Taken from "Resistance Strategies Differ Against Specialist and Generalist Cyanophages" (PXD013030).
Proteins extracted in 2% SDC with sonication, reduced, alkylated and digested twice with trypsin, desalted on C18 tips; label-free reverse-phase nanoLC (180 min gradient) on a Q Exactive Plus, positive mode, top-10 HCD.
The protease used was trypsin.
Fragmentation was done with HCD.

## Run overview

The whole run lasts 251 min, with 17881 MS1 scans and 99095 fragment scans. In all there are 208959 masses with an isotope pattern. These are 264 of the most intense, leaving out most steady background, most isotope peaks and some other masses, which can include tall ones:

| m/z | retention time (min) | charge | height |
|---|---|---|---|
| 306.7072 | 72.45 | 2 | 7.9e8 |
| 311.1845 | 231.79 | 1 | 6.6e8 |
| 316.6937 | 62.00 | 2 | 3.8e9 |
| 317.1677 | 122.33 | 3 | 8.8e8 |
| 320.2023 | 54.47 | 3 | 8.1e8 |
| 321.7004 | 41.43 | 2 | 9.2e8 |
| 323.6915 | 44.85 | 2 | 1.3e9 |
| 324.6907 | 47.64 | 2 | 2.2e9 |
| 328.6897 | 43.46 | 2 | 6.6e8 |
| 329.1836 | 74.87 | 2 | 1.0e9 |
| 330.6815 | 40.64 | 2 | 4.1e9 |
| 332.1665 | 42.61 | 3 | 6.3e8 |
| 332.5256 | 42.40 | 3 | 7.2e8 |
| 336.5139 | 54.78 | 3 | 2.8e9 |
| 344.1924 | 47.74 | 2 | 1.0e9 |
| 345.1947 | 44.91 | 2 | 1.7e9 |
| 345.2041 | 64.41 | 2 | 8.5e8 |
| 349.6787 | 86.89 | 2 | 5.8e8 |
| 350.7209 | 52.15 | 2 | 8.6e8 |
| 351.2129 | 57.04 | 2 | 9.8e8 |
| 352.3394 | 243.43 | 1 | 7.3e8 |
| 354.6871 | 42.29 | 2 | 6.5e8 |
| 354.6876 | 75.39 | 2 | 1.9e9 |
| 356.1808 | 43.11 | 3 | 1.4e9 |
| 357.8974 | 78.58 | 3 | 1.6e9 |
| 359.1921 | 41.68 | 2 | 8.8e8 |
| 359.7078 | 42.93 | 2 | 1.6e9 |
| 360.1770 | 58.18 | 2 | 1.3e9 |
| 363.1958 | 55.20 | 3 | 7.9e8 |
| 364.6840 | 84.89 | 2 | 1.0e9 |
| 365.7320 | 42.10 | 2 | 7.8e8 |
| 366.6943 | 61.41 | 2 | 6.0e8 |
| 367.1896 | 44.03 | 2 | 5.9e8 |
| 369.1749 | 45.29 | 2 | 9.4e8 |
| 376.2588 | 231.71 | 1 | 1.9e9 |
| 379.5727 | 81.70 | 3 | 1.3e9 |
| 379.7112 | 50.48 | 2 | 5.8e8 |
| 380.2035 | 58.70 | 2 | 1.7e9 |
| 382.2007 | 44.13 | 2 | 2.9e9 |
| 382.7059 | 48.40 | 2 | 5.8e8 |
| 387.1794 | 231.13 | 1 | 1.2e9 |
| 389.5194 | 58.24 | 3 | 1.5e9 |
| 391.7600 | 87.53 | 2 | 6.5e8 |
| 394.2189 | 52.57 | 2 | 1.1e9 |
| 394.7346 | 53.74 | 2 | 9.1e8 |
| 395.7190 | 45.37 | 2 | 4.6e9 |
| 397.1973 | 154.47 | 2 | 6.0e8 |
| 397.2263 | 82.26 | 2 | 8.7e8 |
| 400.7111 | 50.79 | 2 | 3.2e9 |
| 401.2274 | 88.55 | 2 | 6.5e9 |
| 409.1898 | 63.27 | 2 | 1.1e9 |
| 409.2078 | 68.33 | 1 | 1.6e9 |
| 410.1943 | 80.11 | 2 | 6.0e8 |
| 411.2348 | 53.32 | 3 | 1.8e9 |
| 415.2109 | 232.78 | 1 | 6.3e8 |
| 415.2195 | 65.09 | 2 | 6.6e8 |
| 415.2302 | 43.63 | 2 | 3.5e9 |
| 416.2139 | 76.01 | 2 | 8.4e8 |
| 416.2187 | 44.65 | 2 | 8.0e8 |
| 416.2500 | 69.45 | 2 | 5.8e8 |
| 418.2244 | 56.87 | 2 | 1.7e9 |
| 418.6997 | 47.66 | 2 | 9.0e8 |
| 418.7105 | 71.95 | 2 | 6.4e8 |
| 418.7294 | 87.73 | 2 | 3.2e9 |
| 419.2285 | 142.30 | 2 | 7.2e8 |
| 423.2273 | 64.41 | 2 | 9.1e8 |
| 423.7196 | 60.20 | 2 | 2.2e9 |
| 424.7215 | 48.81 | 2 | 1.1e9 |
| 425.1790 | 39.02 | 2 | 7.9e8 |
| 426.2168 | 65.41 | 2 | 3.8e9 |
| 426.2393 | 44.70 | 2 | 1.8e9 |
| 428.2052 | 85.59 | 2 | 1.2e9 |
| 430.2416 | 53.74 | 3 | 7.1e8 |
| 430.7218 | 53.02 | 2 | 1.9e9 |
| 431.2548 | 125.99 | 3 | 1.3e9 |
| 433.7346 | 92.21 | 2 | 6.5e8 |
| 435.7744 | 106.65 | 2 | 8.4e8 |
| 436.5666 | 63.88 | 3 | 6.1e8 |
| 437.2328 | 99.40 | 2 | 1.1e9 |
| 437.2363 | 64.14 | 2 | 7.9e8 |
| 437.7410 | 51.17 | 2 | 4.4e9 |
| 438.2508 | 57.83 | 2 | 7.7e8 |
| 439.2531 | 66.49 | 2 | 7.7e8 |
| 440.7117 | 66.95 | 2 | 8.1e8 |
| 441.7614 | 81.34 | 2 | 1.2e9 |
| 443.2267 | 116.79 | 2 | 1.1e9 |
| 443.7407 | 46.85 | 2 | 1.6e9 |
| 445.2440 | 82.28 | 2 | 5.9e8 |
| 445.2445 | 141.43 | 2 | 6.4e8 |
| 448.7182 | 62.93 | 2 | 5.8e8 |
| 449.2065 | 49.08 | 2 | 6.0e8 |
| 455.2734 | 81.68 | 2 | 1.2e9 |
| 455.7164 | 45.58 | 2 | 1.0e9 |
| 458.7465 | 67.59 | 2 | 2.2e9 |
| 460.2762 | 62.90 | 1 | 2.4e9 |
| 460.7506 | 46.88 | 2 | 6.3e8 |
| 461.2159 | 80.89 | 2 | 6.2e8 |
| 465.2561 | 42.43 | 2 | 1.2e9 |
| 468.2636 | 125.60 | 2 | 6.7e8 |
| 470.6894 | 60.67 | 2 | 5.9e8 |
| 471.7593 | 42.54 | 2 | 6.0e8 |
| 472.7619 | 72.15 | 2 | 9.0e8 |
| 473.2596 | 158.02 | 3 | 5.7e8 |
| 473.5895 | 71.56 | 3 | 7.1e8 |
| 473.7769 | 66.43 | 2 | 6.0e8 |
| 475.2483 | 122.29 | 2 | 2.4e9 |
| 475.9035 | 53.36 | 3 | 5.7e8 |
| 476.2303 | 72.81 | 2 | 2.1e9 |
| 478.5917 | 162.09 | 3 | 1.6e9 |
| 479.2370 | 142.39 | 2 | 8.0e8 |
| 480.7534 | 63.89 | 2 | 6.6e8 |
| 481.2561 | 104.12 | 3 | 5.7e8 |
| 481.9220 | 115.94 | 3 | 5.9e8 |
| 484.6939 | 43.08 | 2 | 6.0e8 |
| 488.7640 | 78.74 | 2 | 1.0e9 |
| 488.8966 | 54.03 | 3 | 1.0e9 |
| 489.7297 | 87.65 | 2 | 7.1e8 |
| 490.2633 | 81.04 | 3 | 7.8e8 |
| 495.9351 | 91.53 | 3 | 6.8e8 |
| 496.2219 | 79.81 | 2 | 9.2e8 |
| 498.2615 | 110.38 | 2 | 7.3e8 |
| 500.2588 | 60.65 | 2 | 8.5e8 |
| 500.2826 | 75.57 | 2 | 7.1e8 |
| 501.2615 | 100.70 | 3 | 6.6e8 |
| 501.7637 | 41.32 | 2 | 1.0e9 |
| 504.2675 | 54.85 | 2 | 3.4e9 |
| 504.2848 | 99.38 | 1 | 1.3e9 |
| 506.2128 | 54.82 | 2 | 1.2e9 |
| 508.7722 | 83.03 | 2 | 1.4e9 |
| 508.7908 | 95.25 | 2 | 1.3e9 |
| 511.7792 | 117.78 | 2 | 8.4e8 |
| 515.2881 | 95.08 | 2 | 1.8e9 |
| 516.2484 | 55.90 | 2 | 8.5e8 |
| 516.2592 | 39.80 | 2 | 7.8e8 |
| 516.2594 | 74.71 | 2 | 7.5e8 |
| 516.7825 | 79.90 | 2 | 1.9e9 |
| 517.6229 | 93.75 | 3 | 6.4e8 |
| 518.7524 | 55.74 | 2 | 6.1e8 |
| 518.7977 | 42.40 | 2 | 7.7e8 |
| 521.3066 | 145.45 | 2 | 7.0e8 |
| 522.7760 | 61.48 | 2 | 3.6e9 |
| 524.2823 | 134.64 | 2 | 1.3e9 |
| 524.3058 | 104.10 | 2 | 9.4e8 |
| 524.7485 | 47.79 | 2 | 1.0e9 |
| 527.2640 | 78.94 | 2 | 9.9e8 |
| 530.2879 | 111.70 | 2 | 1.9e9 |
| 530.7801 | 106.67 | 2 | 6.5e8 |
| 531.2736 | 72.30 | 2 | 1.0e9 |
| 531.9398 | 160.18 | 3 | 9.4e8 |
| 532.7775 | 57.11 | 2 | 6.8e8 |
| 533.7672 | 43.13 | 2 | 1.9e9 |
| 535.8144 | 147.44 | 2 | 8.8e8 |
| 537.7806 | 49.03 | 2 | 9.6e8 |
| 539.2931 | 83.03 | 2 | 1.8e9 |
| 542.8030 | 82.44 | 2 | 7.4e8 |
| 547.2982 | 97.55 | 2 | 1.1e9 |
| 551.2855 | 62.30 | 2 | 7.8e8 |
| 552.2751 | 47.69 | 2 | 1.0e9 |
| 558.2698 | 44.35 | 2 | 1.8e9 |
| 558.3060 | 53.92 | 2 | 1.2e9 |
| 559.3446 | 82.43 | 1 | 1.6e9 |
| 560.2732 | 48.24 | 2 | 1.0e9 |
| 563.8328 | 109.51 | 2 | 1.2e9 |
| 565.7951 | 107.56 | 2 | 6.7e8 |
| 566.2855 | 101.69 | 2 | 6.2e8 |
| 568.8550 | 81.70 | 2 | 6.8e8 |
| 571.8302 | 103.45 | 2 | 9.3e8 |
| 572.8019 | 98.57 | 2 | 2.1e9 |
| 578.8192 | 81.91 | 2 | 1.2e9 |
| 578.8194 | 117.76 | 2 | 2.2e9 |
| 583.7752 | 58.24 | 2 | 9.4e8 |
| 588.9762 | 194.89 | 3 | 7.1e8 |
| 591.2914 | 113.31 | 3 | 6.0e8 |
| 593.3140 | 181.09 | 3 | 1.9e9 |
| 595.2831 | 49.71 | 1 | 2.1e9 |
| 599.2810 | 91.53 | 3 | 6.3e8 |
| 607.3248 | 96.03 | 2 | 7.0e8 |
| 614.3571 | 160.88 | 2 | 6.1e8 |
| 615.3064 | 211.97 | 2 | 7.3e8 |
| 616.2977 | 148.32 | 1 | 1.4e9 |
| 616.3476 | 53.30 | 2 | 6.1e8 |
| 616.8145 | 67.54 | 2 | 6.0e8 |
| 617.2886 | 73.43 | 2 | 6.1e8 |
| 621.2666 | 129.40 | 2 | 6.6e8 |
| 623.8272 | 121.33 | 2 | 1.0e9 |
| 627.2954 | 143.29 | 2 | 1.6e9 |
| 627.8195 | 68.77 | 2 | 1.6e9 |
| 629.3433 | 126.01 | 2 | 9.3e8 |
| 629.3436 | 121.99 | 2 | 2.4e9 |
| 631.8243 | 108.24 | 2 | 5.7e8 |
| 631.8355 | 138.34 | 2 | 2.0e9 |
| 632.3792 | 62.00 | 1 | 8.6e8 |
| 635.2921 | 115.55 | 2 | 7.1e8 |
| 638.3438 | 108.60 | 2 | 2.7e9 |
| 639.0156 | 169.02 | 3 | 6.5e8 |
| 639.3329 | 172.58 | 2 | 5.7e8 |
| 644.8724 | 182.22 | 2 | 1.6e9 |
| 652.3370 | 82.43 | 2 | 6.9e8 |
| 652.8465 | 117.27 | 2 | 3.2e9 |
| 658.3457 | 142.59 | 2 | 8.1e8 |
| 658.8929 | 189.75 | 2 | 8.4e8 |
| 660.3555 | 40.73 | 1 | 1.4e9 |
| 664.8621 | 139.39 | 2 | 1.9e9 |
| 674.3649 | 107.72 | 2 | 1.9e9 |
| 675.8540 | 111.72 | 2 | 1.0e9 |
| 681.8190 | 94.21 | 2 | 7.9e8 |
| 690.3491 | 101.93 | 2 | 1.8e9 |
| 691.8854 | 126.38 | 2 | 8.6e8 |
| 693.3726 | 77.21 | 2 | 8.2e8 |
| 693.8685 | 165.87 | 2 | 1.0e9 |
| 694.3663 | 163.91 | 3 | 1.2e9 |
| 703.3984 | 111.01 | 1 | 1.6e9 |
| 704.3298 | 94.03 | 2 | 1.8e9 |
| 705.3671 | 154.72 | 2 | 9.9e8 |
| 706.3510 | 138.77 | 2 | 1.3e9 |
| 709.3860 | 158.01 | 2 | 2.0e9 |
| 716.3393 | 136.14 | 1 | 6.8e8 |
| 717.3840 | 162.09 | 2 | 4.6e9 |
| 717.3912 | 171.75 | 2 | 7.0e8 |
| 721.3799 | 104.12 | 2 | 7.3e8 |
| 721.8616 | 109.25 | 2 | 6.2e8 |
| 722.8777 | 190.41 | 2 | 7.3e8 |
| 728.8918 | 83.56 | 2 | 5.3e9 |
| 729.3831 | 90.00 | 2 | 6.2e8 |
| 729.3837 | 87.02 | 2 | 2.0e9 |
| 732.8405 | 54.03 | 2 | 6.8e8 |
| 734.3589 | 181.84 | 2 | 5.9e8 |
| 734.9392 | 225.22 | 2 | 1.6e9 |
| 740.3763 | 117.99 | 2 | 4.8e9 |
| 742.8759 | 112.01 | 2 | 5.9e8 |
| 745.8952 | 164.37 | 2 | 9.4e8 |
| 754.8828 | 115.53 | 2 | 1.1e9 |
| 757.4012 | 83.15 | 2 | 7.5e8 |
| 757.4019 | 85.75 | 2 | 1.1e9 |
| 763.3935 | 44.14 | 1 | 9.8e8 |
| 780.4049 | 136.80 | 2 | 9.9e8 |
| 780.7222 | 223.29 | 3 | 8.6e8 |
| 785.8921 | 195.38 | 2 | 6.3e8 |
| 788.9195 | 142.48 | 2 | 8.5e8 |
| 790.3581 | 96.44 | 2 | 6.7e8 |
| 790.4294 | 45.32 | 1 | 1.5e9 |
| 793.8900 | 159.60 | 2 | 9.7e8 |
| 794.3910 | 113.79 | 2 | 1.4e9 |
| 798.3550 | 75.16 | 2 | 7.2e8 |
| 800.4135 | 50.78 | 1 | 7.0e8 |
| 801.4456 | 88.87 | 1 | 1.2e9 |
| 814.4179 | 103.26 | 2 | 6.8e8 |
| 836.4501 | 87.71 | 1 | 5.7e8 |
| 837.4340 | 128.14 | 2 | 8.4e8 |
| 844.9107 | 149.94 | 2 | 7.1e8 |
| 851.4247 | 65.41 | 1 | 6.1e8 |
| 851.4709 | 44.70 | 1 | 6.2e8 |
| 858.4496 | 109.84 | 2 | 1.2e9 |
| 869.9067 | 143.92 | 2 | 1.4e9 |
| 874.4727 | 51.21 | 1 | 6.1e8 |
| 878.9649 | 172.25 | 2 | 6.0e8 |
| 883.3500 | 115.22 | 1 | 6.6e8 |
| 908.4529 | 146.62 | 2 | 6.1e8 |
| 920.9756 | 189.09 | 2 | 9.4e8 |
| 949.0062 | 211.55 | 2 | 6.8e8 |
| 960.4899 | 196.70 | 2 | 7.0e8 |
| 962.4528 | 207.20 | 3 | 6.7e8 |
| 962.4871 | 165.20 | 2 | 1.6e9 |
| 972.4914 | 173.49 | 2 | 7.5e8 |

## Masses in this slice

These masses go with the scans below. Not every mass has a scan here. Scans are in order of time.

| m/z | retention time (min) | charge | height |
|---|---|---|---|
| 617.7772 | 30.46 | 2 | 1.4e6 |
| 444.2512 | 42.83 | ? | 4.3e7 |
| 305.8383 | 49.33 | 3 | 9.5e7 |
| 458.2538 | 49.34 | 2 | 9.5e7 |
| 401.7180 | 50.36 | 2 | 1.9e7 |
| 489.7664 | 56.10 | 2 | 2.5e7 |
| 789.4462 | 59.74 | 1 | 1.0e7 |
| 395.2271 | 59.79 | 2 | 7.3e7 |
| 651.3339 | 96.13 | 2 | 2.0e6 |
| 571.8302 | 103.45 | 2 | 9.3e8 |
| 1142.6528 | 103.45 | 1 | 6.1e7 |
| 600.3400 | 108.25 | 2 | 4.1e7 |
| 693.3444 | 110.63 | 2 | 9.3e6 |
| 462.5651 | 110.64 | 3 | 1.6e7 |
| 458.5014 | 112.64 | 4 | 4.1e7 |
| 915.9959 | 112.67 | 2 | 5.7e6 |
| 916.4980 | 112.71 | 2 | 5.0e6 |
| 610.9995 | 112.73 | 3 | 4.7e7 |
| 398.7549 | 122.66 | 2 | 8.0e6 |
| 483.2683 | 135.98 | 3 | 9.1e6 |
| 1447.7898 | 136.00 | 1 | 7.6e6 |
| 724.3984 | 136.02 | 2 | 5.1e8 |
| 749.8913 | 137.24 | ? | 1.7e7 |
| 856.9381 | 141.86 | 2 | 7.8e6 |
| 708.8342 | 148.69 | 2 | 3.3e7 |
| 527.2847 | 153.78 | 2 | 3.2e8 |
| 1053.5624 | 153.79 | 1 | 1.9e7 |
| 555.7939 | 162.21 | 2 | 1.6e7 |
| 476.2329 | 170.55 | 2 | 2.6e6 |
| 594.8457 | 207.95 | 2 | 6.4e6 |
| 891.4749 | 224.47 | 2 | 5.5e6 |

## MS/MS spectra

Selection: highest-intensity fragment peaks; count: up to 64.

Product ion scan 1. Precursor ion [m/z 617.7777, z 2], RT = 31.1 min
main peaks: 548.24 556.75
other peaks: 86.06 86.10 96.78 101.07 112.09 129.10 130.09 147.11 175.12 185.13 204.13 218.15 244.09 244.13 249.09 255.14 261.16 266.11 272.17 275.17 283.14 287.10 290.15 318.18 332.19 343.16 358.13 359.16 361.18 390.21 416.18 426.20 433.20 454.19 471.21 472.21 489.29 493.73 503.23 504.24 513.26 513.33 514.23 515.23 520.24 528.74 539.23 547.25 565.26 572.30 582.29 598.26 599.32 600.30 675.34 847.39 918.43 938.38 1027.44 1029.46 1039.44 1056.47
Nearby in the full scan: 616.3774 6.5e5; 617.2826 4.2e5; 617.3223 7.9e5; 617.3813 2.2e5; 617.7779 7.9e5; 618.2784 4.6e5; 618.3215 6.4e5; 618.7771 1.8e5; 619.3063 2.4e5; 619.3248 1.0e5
Sequences that fit: unidentified

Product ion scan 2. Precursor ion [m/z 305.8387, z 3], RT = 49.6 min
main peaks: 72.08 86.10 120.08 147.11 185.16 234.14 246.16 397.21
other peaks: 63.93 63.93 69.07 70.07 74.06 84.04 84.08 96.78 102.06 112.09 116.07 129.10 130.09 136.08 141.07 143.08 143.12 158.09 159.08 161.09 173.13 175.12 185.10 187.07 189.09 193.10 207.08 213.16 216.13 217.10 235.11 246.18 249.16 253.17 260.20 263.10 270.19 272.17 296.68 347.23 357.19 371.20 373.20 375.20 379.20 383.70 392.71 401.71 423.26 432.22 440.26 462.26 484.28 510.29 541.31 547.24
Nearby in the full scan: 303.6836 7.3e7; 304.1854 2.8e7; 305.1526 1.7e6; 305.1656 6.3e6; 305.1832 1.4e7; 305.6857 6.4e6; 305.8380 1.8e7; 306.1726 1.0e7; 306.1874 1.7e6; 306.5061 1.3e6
Sequences that fit: {"IRVDGEAR": "99%"}
Identified fragments: V immonium = 72.08, E-H2O immonium = 84.04, L/I immonium = 86.10, E immonium = 102.06, R-NH3 immonium = 112.09, y1-NH3 = 158.09, y1 = 175.12, y2 = 246.16, b2-NH3 = 253.17, b2 = 270.19, y3-H2O = 357.19, b7++ = 371.20, y3 = 375.20, y7-H2O++ = 392.71, y7++ = 401.71, y4 = 432.22, b4 = 484.28, b5 = 541.31, y5 = 547.24

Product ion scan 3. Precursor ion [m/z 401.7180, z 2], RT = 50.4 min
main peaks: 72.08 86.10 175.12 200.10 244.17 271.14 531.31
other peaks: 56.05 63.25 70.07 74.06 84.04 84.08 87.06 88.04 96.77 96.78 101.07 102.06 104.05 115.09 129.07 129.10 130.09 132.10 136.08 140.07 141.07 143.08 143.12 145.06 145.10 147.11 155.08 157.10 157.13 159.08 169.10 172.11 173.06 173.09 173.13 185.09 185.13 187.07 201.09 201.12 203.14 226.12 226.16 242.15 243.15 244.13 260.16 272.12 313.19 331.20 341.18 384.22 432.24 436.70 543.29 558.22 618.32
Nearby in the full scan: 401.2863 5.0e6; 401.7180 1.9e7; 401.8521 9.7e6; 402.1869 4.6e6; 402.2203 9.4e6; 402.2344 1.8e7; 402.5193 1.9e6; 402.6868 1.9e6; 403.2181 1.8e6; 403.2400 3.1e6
Sequences that fit: {"DGVVTSPK": "99%"}
Identified fragments: P immonium = 70.07, V immonium = 72.08, T immonium = 74.06, K-NH3 immonium = 84.08, a1 = 88.04, y1-H2O = 129.10, y1-NH3 = 130.09, a2 = 145.06, y1 = 147.11, b2 = 173.06, y2-H2O = 226.16, a3 = 244.13, y2 = 244.17, b3 = 272.12, y3-H2O = 313.19, y3 = 331.20, y4 = 432.24, y5 = 531.31

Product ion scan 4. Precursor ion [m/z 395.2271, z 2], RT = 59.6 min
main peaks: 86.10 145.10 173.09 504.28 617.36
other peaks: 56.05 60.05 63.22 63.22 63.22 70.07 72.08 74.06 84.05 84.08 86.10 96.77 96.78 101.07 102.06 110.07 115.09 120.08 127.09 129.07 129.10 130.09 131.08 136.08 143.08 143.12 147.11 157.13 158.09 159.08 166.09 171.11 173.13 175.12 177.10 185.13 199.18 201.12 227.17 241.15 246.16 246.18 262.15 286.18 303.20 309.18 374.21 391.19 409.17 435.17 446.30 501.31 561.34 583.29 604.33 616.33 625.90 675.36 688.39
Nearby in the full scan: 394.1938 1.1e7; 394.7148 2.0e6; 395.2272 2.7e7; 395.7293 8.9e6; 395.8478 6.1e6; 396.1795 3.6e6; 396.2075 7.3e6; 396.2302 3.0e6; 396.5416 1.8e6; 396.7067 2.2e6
Sequences that fit: {"TAIIESR": "99%"}
Identified fragments: S immonium = 60.05, a1 = 74.06, E-H2O immonium = 84.05, L/I immonium = 86.10, E immonium = 102.06, a2 = 145.10, int AI-CO = 157.13, y1-NH3 = 158.09, b2 = 173.09, y1 = 175.12, int AI = 185.13, int II-CO = 199.18, int II = 227.17, y2 = 262.15, b3 = 286.18, y5++ = 309.18, y3 = 391.19, y4 = 504.28, y5 = 617.36, y6 = 688.39

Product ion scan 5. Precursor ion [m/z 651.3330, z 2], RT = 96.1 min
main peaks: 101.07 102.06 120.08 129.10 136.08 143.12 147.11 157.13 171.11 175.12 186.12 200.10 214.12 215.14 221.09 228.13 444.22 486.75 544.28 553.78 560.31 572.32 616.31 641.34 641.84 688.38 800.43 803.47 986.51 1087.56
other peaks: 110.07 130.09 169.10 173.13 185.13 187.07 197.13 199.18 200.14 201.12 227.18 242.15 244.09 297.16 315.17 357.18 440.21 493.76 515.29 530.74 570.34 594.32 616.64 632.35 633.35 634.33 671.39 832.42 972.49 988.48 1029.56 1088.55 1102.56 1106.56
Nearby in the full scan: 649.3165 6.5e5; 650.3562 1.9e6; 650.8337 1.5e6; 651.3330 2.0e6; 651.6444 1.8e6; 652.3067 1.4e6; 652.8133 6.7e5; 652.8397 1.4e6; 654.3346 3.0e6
Sequences that fit: {"NVTWEVKPGDR via the M+1 peak": "90%"}
Identified fragments: E immonium = 102.06, y1 = 175.12, a2 = 186.12, b2 = 214.12, b3-H2O = 297.16, b3 = 315.17, y4 = 444.22, y8++ = 493.76, y9++ = 544.28, y5 = 572.32, y7 = 800.43, y8 = 986.51, y9 = 1087.56

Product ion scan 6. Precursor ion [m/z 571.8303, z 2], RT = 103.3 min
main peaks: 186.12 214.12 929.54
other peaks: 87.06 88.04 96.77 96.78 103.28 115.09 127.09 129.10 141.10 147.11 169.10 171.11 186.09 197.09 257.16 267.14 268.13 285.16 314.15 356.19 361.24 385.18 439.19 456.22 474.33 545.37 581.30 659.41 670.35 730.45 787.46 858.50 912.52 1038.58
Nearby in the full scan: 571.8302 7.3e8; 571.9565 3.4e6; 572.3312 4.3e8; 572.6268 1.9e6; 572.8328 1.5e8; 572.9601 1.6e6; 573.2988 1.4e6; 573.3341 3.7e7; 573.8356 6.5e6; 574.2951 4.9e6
Sequences that fit: {"NVAAGANAITLK": "99%"}
Identified fragments: a1 = 87.06, y1-H2O = 129.10, y1 = 147.11, int VA = 171.11, int AN = 186.09, a2 = 186.12, b2-NH3 = 197.09, b2 = 214.12, a3 = 257.16, b3-H2O = 267.14, b3-NH3 = 268.13, b3 = 285.16, int AGAN = 314.15, b4 = 356.19, y3 = 361.24, y4 = 474.33, y5 = 545.37, y6 = 659.41, y7 = 730.45, y8 = 787.46, y9 = 858.50, y10-NH3 = 912.52, y10 = 929.54

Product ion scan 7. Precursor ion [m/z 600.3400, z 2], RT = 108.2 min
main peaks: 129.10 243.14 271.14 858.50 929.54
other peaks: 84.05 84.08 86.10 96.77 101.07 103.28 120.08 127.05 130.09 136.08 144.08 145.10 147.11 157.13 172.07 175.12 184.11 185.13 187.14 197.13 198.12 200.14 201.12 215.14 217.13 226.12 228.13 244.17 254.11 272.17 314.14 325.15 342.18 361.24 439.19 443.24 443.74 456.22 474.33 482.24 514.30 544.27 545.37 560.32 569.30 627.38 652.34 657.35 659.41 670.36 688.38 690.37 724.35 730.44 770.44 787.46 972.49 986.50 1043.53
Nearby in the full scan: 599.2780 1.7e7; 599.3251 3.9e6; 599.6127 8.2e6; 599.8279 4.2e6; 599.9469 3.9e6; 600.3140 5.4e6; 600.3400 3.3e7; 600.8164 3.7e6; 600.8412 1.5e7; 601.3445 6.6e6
Relative to scan 6, the neutral mass is about 57.02 Da heavier. Shared peaks include that scan's y3, y4, y5, y6, y7, y8, y9 and y10. Moved by the same mass: that scan's b2 to 271.14, b3 to 342.18.
Sequences that fit: {"(cam)-NVAAGANAITLK": "80%"}
Identified fragments: K-NH3 immonium = 84.08, L/I immonium = 86.10, y1-H2O = 129.10, y1-NH3 = 130.09, a1 = 144.08, y1 = 147.11, int AI-CO = 157.13, b1 = 172.07, int AI = 185.13, int IT-CO = 187.14, int IT-H2O = 197.13, int IT = 215.14, a2 = 243.14, b2-NH3 = 254.11, b2 = 271.14, int AGAN = 314.14, b3-NH3 = 325.15, b3 = 342.18, y3 = 361.24, y4 = 474.33, y5 = 545.37, y6 = 659.41, y7 = 730.44, y8-NH3 = 770.44, y8 = 787.46, y9 = 858.50, y10 = 929.54

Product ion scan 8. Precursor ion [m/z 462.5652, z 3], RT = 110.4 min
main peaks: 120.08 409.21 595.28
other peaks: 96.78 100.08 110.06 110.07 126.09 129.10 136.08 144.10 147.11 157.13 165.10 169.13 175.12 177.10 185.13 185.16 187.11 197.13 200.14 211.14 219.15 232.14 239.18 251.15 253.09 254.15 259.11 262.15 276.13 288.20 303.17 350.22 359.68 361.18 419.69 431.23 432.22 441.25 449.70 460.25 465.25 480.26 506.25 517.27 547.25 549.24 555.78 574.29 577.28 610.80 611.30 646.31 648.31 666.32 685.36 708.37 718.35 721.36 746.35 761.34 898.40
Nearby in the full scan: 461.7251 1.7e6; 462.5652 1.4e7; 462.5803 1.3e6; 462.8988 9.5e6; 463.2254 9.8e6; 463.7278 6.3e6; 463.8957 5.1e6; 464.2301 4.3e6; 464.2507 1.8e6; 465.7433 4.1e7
Sequences that fit: {"FQVLHDVDAEGR": "99%"}
Identified fragments: H immonium = 110.07, F immonium = 120.08, y1 = 175.12, y2 = 232.14, int LH = 251.15, int HD = 253.09, b2-NH3 = 259.11, b2 = 276.13, int VLH = 350.22, y3 = 361.18, y4 = 432.22, y8++ = 449.70, int VLHD = 465.25, y9++ = 506.25, y5 = 547.25, y10++ = 555.78, y11-H2O++ = 610.80, y11-NH3++ = 611.30, y6 = 646.31, y7 = 761.34, y8 = 898.40

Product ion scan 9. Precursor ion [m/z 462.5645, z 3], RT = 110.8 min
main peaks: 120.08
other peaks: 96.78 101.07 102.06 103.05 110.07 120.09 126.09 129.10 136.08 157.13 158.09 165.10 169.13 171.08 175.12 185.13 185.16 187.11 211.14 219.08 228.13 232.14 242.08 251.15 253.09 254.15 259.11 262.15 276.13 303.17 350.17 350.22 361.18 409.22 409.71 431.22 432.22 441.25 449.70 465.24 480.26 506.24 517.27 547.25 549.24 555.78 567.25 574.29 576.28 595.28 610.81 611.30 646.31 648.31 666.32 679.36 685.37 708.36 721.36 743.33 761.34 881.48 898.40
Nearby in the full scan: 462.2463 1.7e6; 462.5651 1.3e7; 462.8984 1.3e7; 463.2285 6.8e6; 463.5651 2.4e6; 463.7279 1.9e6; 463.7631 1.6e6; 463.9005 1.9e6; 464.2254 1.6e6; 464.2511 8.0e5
The same precursor as scan 8 and at about the same time. The peaks in common include that scan's y4, y5, y6, y7, y8, y8++, y9++ and y10++.
Sequences that fit: {"FQVLHDVDAEGR": "99%"}
Identified fragments: Q immonium = 101.07, E immonium = 102.06, H immonium = 110.07, F immonium = 120.08, y1-NH3 = 158.09, y1 = 175.12, int QV = 228.13, y2 = 232.14, int LH = 251.15, int HD = 253.09, b2-NH3 = 259.11, b2 = 276.13, int VLH = 350.22, y3 = 361.18, y4 = 432.22, y8++ = 449.70, int VLHD = 465.24, y9++ = 506.24, y5 = 547.25, y10++ = 555.78, y11-H2O++ = 610.81, y11-NH3++ = 611.30, y6 = 646.31, y7-H2O = 743.33, y7 = 761.34, y8 = 898.40

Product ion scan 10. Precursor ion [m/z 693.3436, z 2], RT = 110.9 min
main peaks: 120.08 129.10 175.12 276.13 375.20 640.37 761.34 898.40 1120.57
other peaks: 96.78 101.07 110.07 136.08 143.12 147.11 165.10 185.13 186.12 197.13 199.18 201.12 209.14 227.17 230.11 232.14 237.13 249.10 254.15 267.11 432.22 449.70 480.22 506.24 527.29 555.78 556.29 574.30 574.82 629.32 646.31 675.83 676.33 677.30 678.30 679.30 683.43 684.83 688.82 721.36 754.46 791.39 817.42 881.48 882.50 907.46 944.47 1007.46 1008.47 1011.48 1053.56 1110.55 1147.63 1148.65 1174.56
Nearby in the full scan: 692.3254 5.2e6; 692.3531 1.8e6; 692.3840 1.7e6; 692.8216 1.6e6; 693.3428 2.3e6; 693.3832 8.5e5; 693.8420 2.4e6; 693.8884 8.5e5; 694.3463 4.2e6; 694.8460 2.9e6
Same neutral mass as scan 9, in a different charge state and at about the same time. Recurring here: that scan's y2, y4, y6, y7, y8, y8++, y9++ and y10++.
Sequences that fit: {"FQVLHDVDAEGR": "99%"}
Identified fragments: Q immonium = 101.07, H immonium = 110.07, F immonium = 120.08, y1 = 175.12, y2 = 232.14, b2 = 276.13, b3 = 375.20, y4 = 432.22, y8++ = 449.70, y9++ = 506.24, y10++ = 555.78, y6 = 646.31, precursor-NH3++ = 684.83, y7 = 761.34, y8 = 898.40, y9 = 1011.48, y10 = 1110.55

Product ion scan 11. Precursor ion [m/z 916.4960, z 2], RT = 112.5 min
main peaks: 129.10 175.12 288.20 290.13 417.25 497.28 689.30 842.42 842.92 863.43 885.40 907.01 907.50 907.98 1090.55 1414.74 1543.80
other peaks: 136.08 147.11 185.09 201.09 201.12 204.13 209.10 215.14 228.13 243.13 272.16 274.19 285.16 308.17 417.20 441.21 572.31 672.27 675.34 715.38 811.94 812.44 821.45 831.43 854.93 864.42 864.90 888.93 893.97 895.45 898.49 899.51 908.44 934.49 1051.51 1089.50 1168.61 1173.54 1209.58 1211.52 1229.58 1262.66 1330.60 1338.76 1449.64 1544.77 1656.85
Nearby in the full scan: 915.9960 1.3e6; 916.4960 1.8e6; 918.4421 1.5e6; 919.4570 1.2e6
Sequences that fit: {"AHVGTEIGPIARPDEIR via the M+1 peak": "70%"}
Identified fragments: y1 = 175.12, b2 = 209.10, y2 = 288.20, b3 = 308.17, y3 = 417.25, y15++ = 811.94, y15++ isotope = 812.44, b14 = 1414.74, b15 = 1543.80, b16 = 1656.85

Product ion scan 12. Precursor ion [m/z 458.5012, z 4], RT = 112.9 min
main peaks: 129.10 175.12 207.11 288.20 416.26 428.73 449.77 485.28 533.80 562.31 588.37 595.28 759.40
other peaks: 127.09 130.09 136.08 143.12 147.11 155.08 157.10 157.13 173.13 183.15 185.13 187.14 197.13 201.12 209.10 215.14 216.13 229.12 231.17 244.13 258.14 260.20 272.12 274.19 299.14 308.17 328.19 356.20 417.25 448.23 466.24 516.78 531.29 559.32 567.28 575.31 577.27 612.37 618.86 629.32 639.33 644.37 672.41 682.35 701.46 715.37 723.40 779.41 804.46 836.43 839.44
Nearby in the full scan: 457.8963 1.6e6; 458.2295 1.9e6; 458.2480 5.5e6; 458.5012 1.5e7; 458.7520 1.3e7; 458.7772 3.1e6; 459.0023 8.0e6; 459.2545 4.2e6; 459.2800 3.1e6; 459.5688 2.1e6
Sequences that fit: {"AHVGTEIGPIARPDEIR": "99%"}
Identified fragments: int GP-CO = 127.09, int VG-CO = 129.10, int GP = 155.08, int VG = 157.10, int IA-CO = 157.13, y1 = 175.12, int IA = 185.13, b2 = 209.10, int VGT = 258.14, y2 = 288.20, b3 = 308.17, y9+++ = 356.20, y3 = 417.25, y7++ = 428.73, b5-H2O = 448.23, b5 = 466.24, y8++ = 485.28, y9++ = 533.80, y10++ = 562.31, a6 = 567.28, b6-H2O = 577.27, b6 = 595.28, y11++ = 618.86, y7-NH3 = 839.44

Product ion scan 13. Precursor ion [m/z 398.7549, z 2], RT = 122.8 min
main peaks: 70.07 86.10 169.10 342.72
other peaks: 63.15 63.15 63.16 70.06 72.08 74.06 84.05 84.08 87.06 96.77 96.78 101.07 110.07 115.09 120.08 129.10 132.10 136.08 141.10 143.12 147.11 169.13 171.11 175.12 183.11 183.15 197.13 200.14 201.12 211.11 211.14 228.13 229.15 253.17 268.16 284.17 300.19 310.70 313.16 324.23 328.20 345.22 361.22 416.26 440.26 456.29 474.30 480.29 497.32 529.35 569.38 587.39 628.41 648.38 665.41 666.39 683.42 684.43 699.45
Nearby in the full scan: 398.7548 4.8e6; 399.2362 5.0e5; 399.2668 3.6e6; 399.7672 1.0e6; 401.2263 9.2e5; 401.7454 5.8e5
Sequences that fit: {"PAVLALGR": "99%"}
Identified fragments: P immonium = 70.07, V immonium = 72.08, L/I immonium = 86.10, a2 = 141.10, int AV-CO = 143.12, b2 = 169.10, int AV = 171.11, y1 = 175.12, b3 = 268.16, y3-NH3 = 328.20, y3 = 345.22, y4 = 416.26, y5 = 529.35, y6 = 628.41, y7 = 699.45

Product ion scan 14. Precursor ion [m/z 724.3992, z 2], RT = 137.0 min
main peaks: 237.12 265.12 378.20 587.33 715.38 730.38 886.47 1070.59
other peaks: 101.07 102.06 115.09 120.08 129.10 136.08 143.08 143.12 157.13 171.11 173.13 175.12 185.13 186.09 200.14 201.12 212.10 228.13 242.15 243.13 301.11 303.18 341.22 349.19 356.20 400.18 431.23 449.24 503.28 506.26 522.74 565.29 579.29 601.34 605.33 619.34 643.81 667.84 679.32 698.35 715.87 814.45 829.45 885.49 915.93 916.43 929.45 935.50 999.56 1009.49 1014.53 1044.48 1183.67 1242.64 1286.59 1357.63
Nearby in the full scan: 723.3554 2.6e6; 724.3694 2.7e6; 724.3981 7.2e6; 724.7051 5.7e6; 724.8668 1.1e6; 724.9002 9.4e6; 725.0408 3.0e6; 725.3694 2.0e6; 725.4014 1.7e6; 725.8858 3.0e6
Sequences that fit: {"TYIALGVPTQSAAR": "99%"}
Identified fragments: Q immonium = 101.07, int AA-CO = 115.09, Y immonium = 136.08, int AA = 143.08, int LG-CO = 143.12, int IA-CO = 157.13, int LG = 171.11, y1 = 175.12, int IA = 185.13, a2 = 237.12, int ALG = 242.15, b2 = 265.12, int ALGV = 341.22, b3 = 378.20, b4-H2O = 431.23, b4 = 449.24, b6-H2O = 601.34, precursor-H2O++ = 715.38, y7 = 730.38, y8 = 829.45, y9 = 886.47, y10 = 999.56, y11 = 1070.59, y12 = 1183.67

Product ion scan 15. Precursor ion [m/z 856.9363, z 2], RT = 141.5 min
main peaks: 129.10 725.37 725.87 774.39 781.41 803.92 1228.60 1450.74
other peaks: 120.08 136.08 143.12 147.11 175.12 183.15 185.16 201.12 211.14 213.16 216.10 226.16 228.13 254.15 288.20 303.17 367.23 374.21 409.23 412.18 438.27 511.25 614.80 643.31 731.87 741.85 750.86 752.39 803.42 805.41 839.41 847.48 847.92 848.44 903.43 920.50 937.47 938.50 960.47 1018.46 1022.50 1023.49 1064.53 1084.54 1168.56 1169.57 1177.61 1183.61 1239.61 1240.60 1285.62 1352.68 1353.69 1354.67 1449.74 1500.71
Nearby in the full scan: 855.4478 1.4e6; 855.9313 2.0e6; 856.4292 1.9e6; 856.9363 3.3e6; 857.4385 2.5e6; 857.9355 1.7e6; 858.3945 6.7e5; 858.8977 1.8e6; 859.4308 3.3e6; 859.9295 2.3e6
Sequences that fit: no reliable match

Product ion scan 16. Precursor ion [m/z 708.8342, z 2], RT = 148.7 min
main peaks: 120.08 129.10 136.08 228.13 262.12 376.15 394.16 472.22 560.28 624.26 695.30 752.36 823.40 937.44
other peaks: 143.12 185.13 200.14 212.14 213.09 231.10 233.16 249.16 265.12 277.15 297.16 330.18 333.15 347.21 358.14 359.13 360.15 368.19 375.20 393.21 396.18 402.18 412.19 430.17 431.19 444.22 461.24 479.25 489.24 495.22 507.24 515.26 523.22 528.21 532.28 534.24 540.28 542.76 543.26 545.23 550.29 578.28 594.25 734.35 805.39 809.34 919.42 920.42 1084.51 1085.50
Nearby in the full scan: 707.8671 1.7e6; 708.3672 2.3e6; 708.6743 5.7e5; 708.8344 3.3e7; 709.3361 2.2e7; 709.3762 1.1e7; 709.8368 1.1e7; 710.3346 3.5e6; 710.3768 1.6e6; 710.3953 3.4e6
Sequences that fit: unassigned

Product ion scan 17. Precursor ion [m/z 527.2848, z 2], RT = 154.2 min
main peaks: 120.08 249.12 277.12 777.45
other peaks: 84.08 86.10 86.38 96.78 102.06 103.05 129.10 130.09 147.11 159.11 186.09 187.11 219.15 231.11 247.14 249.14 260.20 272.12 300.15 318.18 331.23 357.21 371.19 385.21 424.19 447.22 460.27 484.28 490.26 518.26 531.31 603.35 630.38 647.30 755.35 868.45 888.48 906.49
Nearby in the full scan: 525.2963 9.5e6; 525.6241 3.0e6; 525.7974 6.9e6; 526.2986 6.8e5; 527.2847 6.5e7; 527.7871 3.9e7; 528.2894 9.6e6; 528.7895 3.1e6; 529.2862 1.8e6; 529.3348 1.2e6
Sequences that fit: {"FEFVAEAIK": "99%"}
Identified fragments: K-NH3 immonium = 84.08, L/I immonium = 86.10, E immonium = 102.06, F immonium = 120.08, y1-H2O = 129.10, y1-NH3 = 130.09, y1 = 147.11, int FV-CO = 219.15, int FV = 247.14, a2 = 249.12, y2 = 260.20, int AEA = 272.12, b2 = 277.12, int VAE = 300.15, int FVA = 318.18, y3 = 331.23, int VAEA = 371.19, int AEAI = 385.21, b3 = 424.19, int EFVA = 447.22, y4 = 460.27, y5 = 531.31, y6 = 630.38, y7 = 777.45, y8-H2O = 888.48, y8 = 906.49

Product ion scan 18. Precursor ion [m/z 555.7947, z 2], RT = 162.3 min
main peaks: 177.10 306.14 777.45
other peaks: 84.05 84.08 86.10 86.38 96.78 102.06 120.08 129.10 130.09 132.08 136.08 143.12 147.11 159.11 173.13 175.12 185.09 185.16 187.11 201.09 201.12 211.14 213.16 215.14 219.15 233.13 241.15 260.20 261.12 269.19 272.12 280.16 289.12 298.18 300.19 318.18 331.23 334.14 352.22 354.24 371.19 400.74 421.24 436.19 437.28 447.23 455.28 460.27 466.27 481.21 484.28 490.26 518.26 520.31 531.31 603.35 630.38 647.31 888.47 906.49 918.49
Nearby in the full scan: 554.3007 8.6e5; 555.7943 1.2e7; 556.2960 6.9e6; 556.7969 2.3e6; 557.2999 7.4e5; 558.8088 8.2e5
Against scan 17, this peptide measures about 57.02 Da heavier. Shared peaks include scan 17's y1, y2, y3, y4, y5, y6, y7 and y8. Moved by the same mass: scan 17's b2 to 334.14, b3 to 481.21.
Sequences that fit: {"(cam)-FEFVAEAIK": "85%"}
Identified fragments: E-H2O immonium = 84.05, K-NH3 immonium = 84.08, L/I immonium = 86.10, E immonium = 102.06, F immonium = 120.08, y1-H2O = 129.10, y1-NH3 = 130.09, y1 = 147.11, a1 = 177.10, int AE = 201.09, y2 = 260.20, int AEA = 272.12, a2 = 306.14, int FVA = 318.18, y3 = 331.23, b2 = 334.14, int VAEA = 371.19, int EFVA = 447.23, y4 = 460.27, b3 = 481.21, y5 = 531.31, y6 = 630.38, y7 = 777.45, y8 = 906.49

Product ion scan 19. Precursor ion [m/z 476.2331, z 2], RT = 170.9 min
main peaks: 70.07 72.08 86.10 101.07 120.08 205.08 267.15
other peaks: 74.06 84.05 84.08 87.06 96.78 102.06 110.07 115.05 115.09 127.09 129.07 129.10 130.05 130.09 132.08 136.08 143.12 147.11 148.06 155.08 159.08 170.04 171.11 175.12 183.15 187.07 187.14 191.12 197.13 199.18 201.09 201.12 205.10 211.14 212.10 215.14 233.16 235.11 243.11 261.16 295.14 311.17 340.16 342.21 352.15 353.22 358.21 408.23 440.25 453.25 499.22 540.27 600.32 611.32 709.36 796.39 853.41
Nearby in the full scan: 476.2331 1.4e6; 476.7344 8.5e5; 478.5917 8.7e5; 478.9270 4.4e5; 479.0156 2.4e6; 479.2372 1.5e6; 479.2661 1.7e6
Sequences that fit: {"GGQPLFFGE": "99%"}
Identified fragments: P immonium = 70.07, E-H2O immonium = 84.05, L/I immonium = 86.10, a2 = 87.06, Q immonium = 101.07, E immonium = 102.06, b2 = 115.05, F immonium = 120.08, y1-H2O = 130.05, y1 = 148.06, int PL-CO = 183.15, y2-H2O = 187.07, y2 = 205.08, int FG = 205.10, int PL = 211.14, int LF-CO = 233.16, b3 = 243.11, int LF = 261.16, int FF-CO = 267.15, int FF = 295.14, b4 = 340.16, y3 = 352.15, int PLF = 358.21, int LFF = 408.23, b5 = 453.25, y4 = 499.22, b6 = 600.32, y6 = 709.36

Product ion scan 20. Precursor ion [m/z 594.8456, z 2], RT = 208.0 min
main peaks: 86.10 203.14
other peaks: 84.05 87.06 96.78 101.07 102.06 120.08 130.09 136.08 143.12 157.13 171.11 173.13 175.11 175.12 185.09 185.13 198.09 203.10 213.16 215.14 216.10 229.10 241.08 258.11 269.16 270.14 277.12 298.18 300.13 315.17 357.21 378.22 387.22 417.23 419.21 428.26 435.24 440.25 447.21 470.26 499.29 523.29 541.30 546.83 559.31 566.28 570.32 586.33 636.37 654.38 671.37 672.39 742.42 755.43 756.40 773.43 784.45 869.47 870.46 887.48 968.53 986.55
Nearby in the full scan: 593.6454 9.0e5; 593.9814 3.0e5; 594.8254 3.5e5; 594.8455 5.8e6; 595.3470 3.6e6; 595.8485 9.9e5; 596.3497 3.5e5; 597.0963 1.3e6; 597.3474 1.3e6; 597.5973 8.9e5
Sequences that fit: {"TTLTAAITNVLA": "99%"}
Identified fragments: L/I immonium = 86.10, N immonium = 87.06, a2 = 175.11, b2-H2O = 185.09, y2-H2O = 185.13, int TN-H2O = 198.09, b2 = 203.10, y2 = 203.14, int VL = 213.16, int TL = 215.14, int TN = 216.10, b3-H2O = 298.18, int TNV = 315.17, int LTAA = 357.21, int TLTA = 387.22, b5-H2O = 470.26, y5-H2O = 499.29, b6-H2O = 541.30, b6 = 559.31, precursor-NH3++ = 586.33, b7-H2O = 654.38, b7 = 672.39, b8-H2O = 755.43, b8 = 773.43, b9-H2O = 869.47, b9-NH3 = 870.46, b9 = 887.48, b10-H2O = 968.53, b10 = 986.55

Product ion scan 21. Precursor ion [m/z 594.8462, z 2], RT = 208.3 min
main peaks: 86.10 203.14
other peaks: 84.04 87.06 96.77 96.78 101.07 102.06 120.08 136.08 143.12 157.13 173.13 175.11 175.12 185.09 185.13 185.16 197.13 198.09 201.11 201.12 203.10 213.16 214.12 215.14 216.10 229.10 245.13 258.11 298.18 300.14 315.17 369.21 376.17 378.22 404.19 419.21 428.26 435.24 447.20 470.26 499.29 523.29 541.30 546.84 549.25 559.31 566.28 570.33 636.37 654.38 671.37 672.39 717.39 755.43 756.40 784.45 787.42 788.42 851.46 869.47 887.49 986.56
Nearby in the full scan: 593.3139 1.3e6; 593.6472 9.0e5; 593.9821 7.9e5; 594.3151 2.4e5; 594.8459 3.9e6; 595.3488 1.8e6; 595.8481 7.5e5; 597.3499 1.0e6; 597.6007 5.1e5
Same precursor as scan 20 and at about the same time. The peaks in common include scan 20's b2, b6, b7, b9, b10 and y2.
Sequences that fit: {"TTLTAAITNVLA": "90%"}
Identified fragments: L/I immonium = 86.10, N immonium = 87.06, a2 = 175.11, b2-H2O = 185.09, y2-H2O = 185.13, int VL-CO = 185.16, int TL-H2O = 197.13, int TN-H2O = 198.09, b2 = 203.10, y2 = 203.14, int VL = 213.16, int NV = 214.12, int TL = 215.14, int TN = 216.10, b3-H2O = 298.18, int TNV = 315.17, b5-H2O = 470.26, y5-H2O = 499.29, b6-H2O = 541.30, b6 = 559.31, b7-H2O = 654.38, b7 = 672.39, b8-H2O = 755.43, b9-H2O = 869.47, b9 = 887.49, b10 = 986.56

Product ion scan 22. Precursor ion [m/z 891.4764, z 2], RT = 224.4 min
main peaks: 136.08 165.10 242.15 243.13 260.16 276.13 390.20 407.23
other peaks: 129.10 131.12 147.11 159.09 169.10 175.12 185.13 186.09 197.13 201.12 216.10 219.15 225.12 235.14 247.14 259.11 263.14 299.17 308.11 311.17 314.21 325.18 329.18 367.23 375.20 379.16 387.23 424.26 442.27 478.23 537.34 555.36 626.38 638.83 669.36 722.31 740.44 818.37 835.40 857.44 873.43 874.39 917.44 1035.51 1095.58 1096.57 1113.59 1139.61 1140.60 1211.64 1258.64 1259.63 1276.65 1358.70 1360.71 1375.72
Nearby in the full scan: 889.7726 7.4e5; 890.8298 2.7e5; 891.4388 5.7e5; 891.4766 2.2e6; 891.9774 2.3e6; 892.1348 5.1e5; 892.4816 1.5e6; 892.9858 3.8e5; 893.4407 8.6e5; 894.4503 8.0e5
Sequences that fit: {"LQSILANSASQYVFQL": "99%"}
Identified fragments: Y immonium = 136.08, int LA = 185.13, int AN = 186.09, int SI = 201.12, int QS = 216.10, int VF-CO = 219.15, b2-NH3 = 225.12, int YV-CO = 235.14, b2 = 242.15, y2-NH3 = 243.13, int VF = 247.14, y2 = 260.16, int YV = 263.14, int FQ = 276.13, int LAN = 299.17, b3-H2O = 311.17, int SIL = 314.21, b3 = 329.18, int VFQ = 375.20, int SQY = 379.16, y3-NH3 = 390.20, y3 = 407.23, b4-H2O = 424.26, b4 = 442.27, int SQYV = 478.23, b5-H2O = 537.34, b5 = 555.36, b6 = 626.38, y5 = 669.36, b11-H2O = 1095.58, b11-NH3 = 1096.57, b11 = 1113.59, b12-H2O = 1258.64, b12-NH3 = 1259.63, b12 = 1276.65, b13-NH3 = 1358.70, b13 = 1375.72

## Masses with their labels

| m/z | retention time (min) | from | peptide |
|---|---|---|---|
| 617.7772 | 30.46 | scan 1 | unassigned |
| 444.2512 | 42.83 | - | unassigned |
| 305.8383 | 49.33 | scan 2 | IRVDGEAR |
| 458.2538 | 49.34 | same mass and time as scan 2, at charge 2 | IRVDGEAR |
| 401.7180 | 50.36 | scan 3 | DGVVTSPK |
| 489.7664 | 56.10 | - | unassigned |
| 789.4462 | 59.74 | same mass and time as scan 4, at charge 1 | TAIIESR |
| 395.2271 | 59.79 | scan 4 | TAIIESR |
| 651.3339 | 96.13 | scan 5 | NVTWEVKPGDR via the M+1 peak |
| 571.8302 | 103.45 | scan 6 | NVAAGANAITLK |
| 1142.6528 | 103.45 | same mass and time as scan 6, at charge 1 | NVAAGANAITLK |
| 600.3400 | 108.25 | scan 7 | (cam)-NVAAGANAITLK (uncertain) |
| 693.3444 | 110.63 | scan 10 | FQVLHDVDAEGR |
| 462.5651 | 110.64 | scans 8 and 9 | FQVLHDVDAEGR |
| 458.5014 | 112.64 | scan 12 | AHVGTEIGPIARPDEIR |
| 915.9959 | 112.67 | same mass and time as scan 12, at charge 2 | AHVGTEIGPIARPDEIR |
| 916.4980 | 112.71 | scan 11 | AHVGTEIGPIARPDEIR via the M+1 peak (uncertain) |
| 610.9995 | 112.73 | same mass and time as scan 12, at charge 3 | AHVGTEIGPIARPDEIR |
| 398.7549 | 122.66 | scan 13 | PAVLALGR |
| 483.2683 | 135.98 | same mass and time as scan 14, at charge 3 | TYIALGVPTQSAAR |
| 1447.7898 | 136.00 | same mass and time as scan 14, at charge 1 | TYIALGVPTQSAAR |
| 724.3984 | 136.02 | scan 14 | TYIALGVPTQSAAR |
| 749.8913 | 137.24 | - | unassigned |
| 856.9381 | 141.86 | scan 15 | unassigned |
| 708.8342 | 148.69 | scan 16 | unassigned |
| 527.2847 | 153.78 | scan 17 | FEFVAEAIK |
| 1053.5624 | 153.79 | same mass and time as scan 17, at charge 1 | FEFVAEAIK |
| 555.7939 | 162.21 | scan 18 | (cam)-FEFVAEAIK |
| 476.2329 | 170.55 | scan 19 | GGQPLFFGE |
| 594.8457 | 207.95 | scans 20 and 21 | TTLTAAITNVLA |
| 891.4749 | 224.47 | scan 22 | LQSILANSASQYVFQL |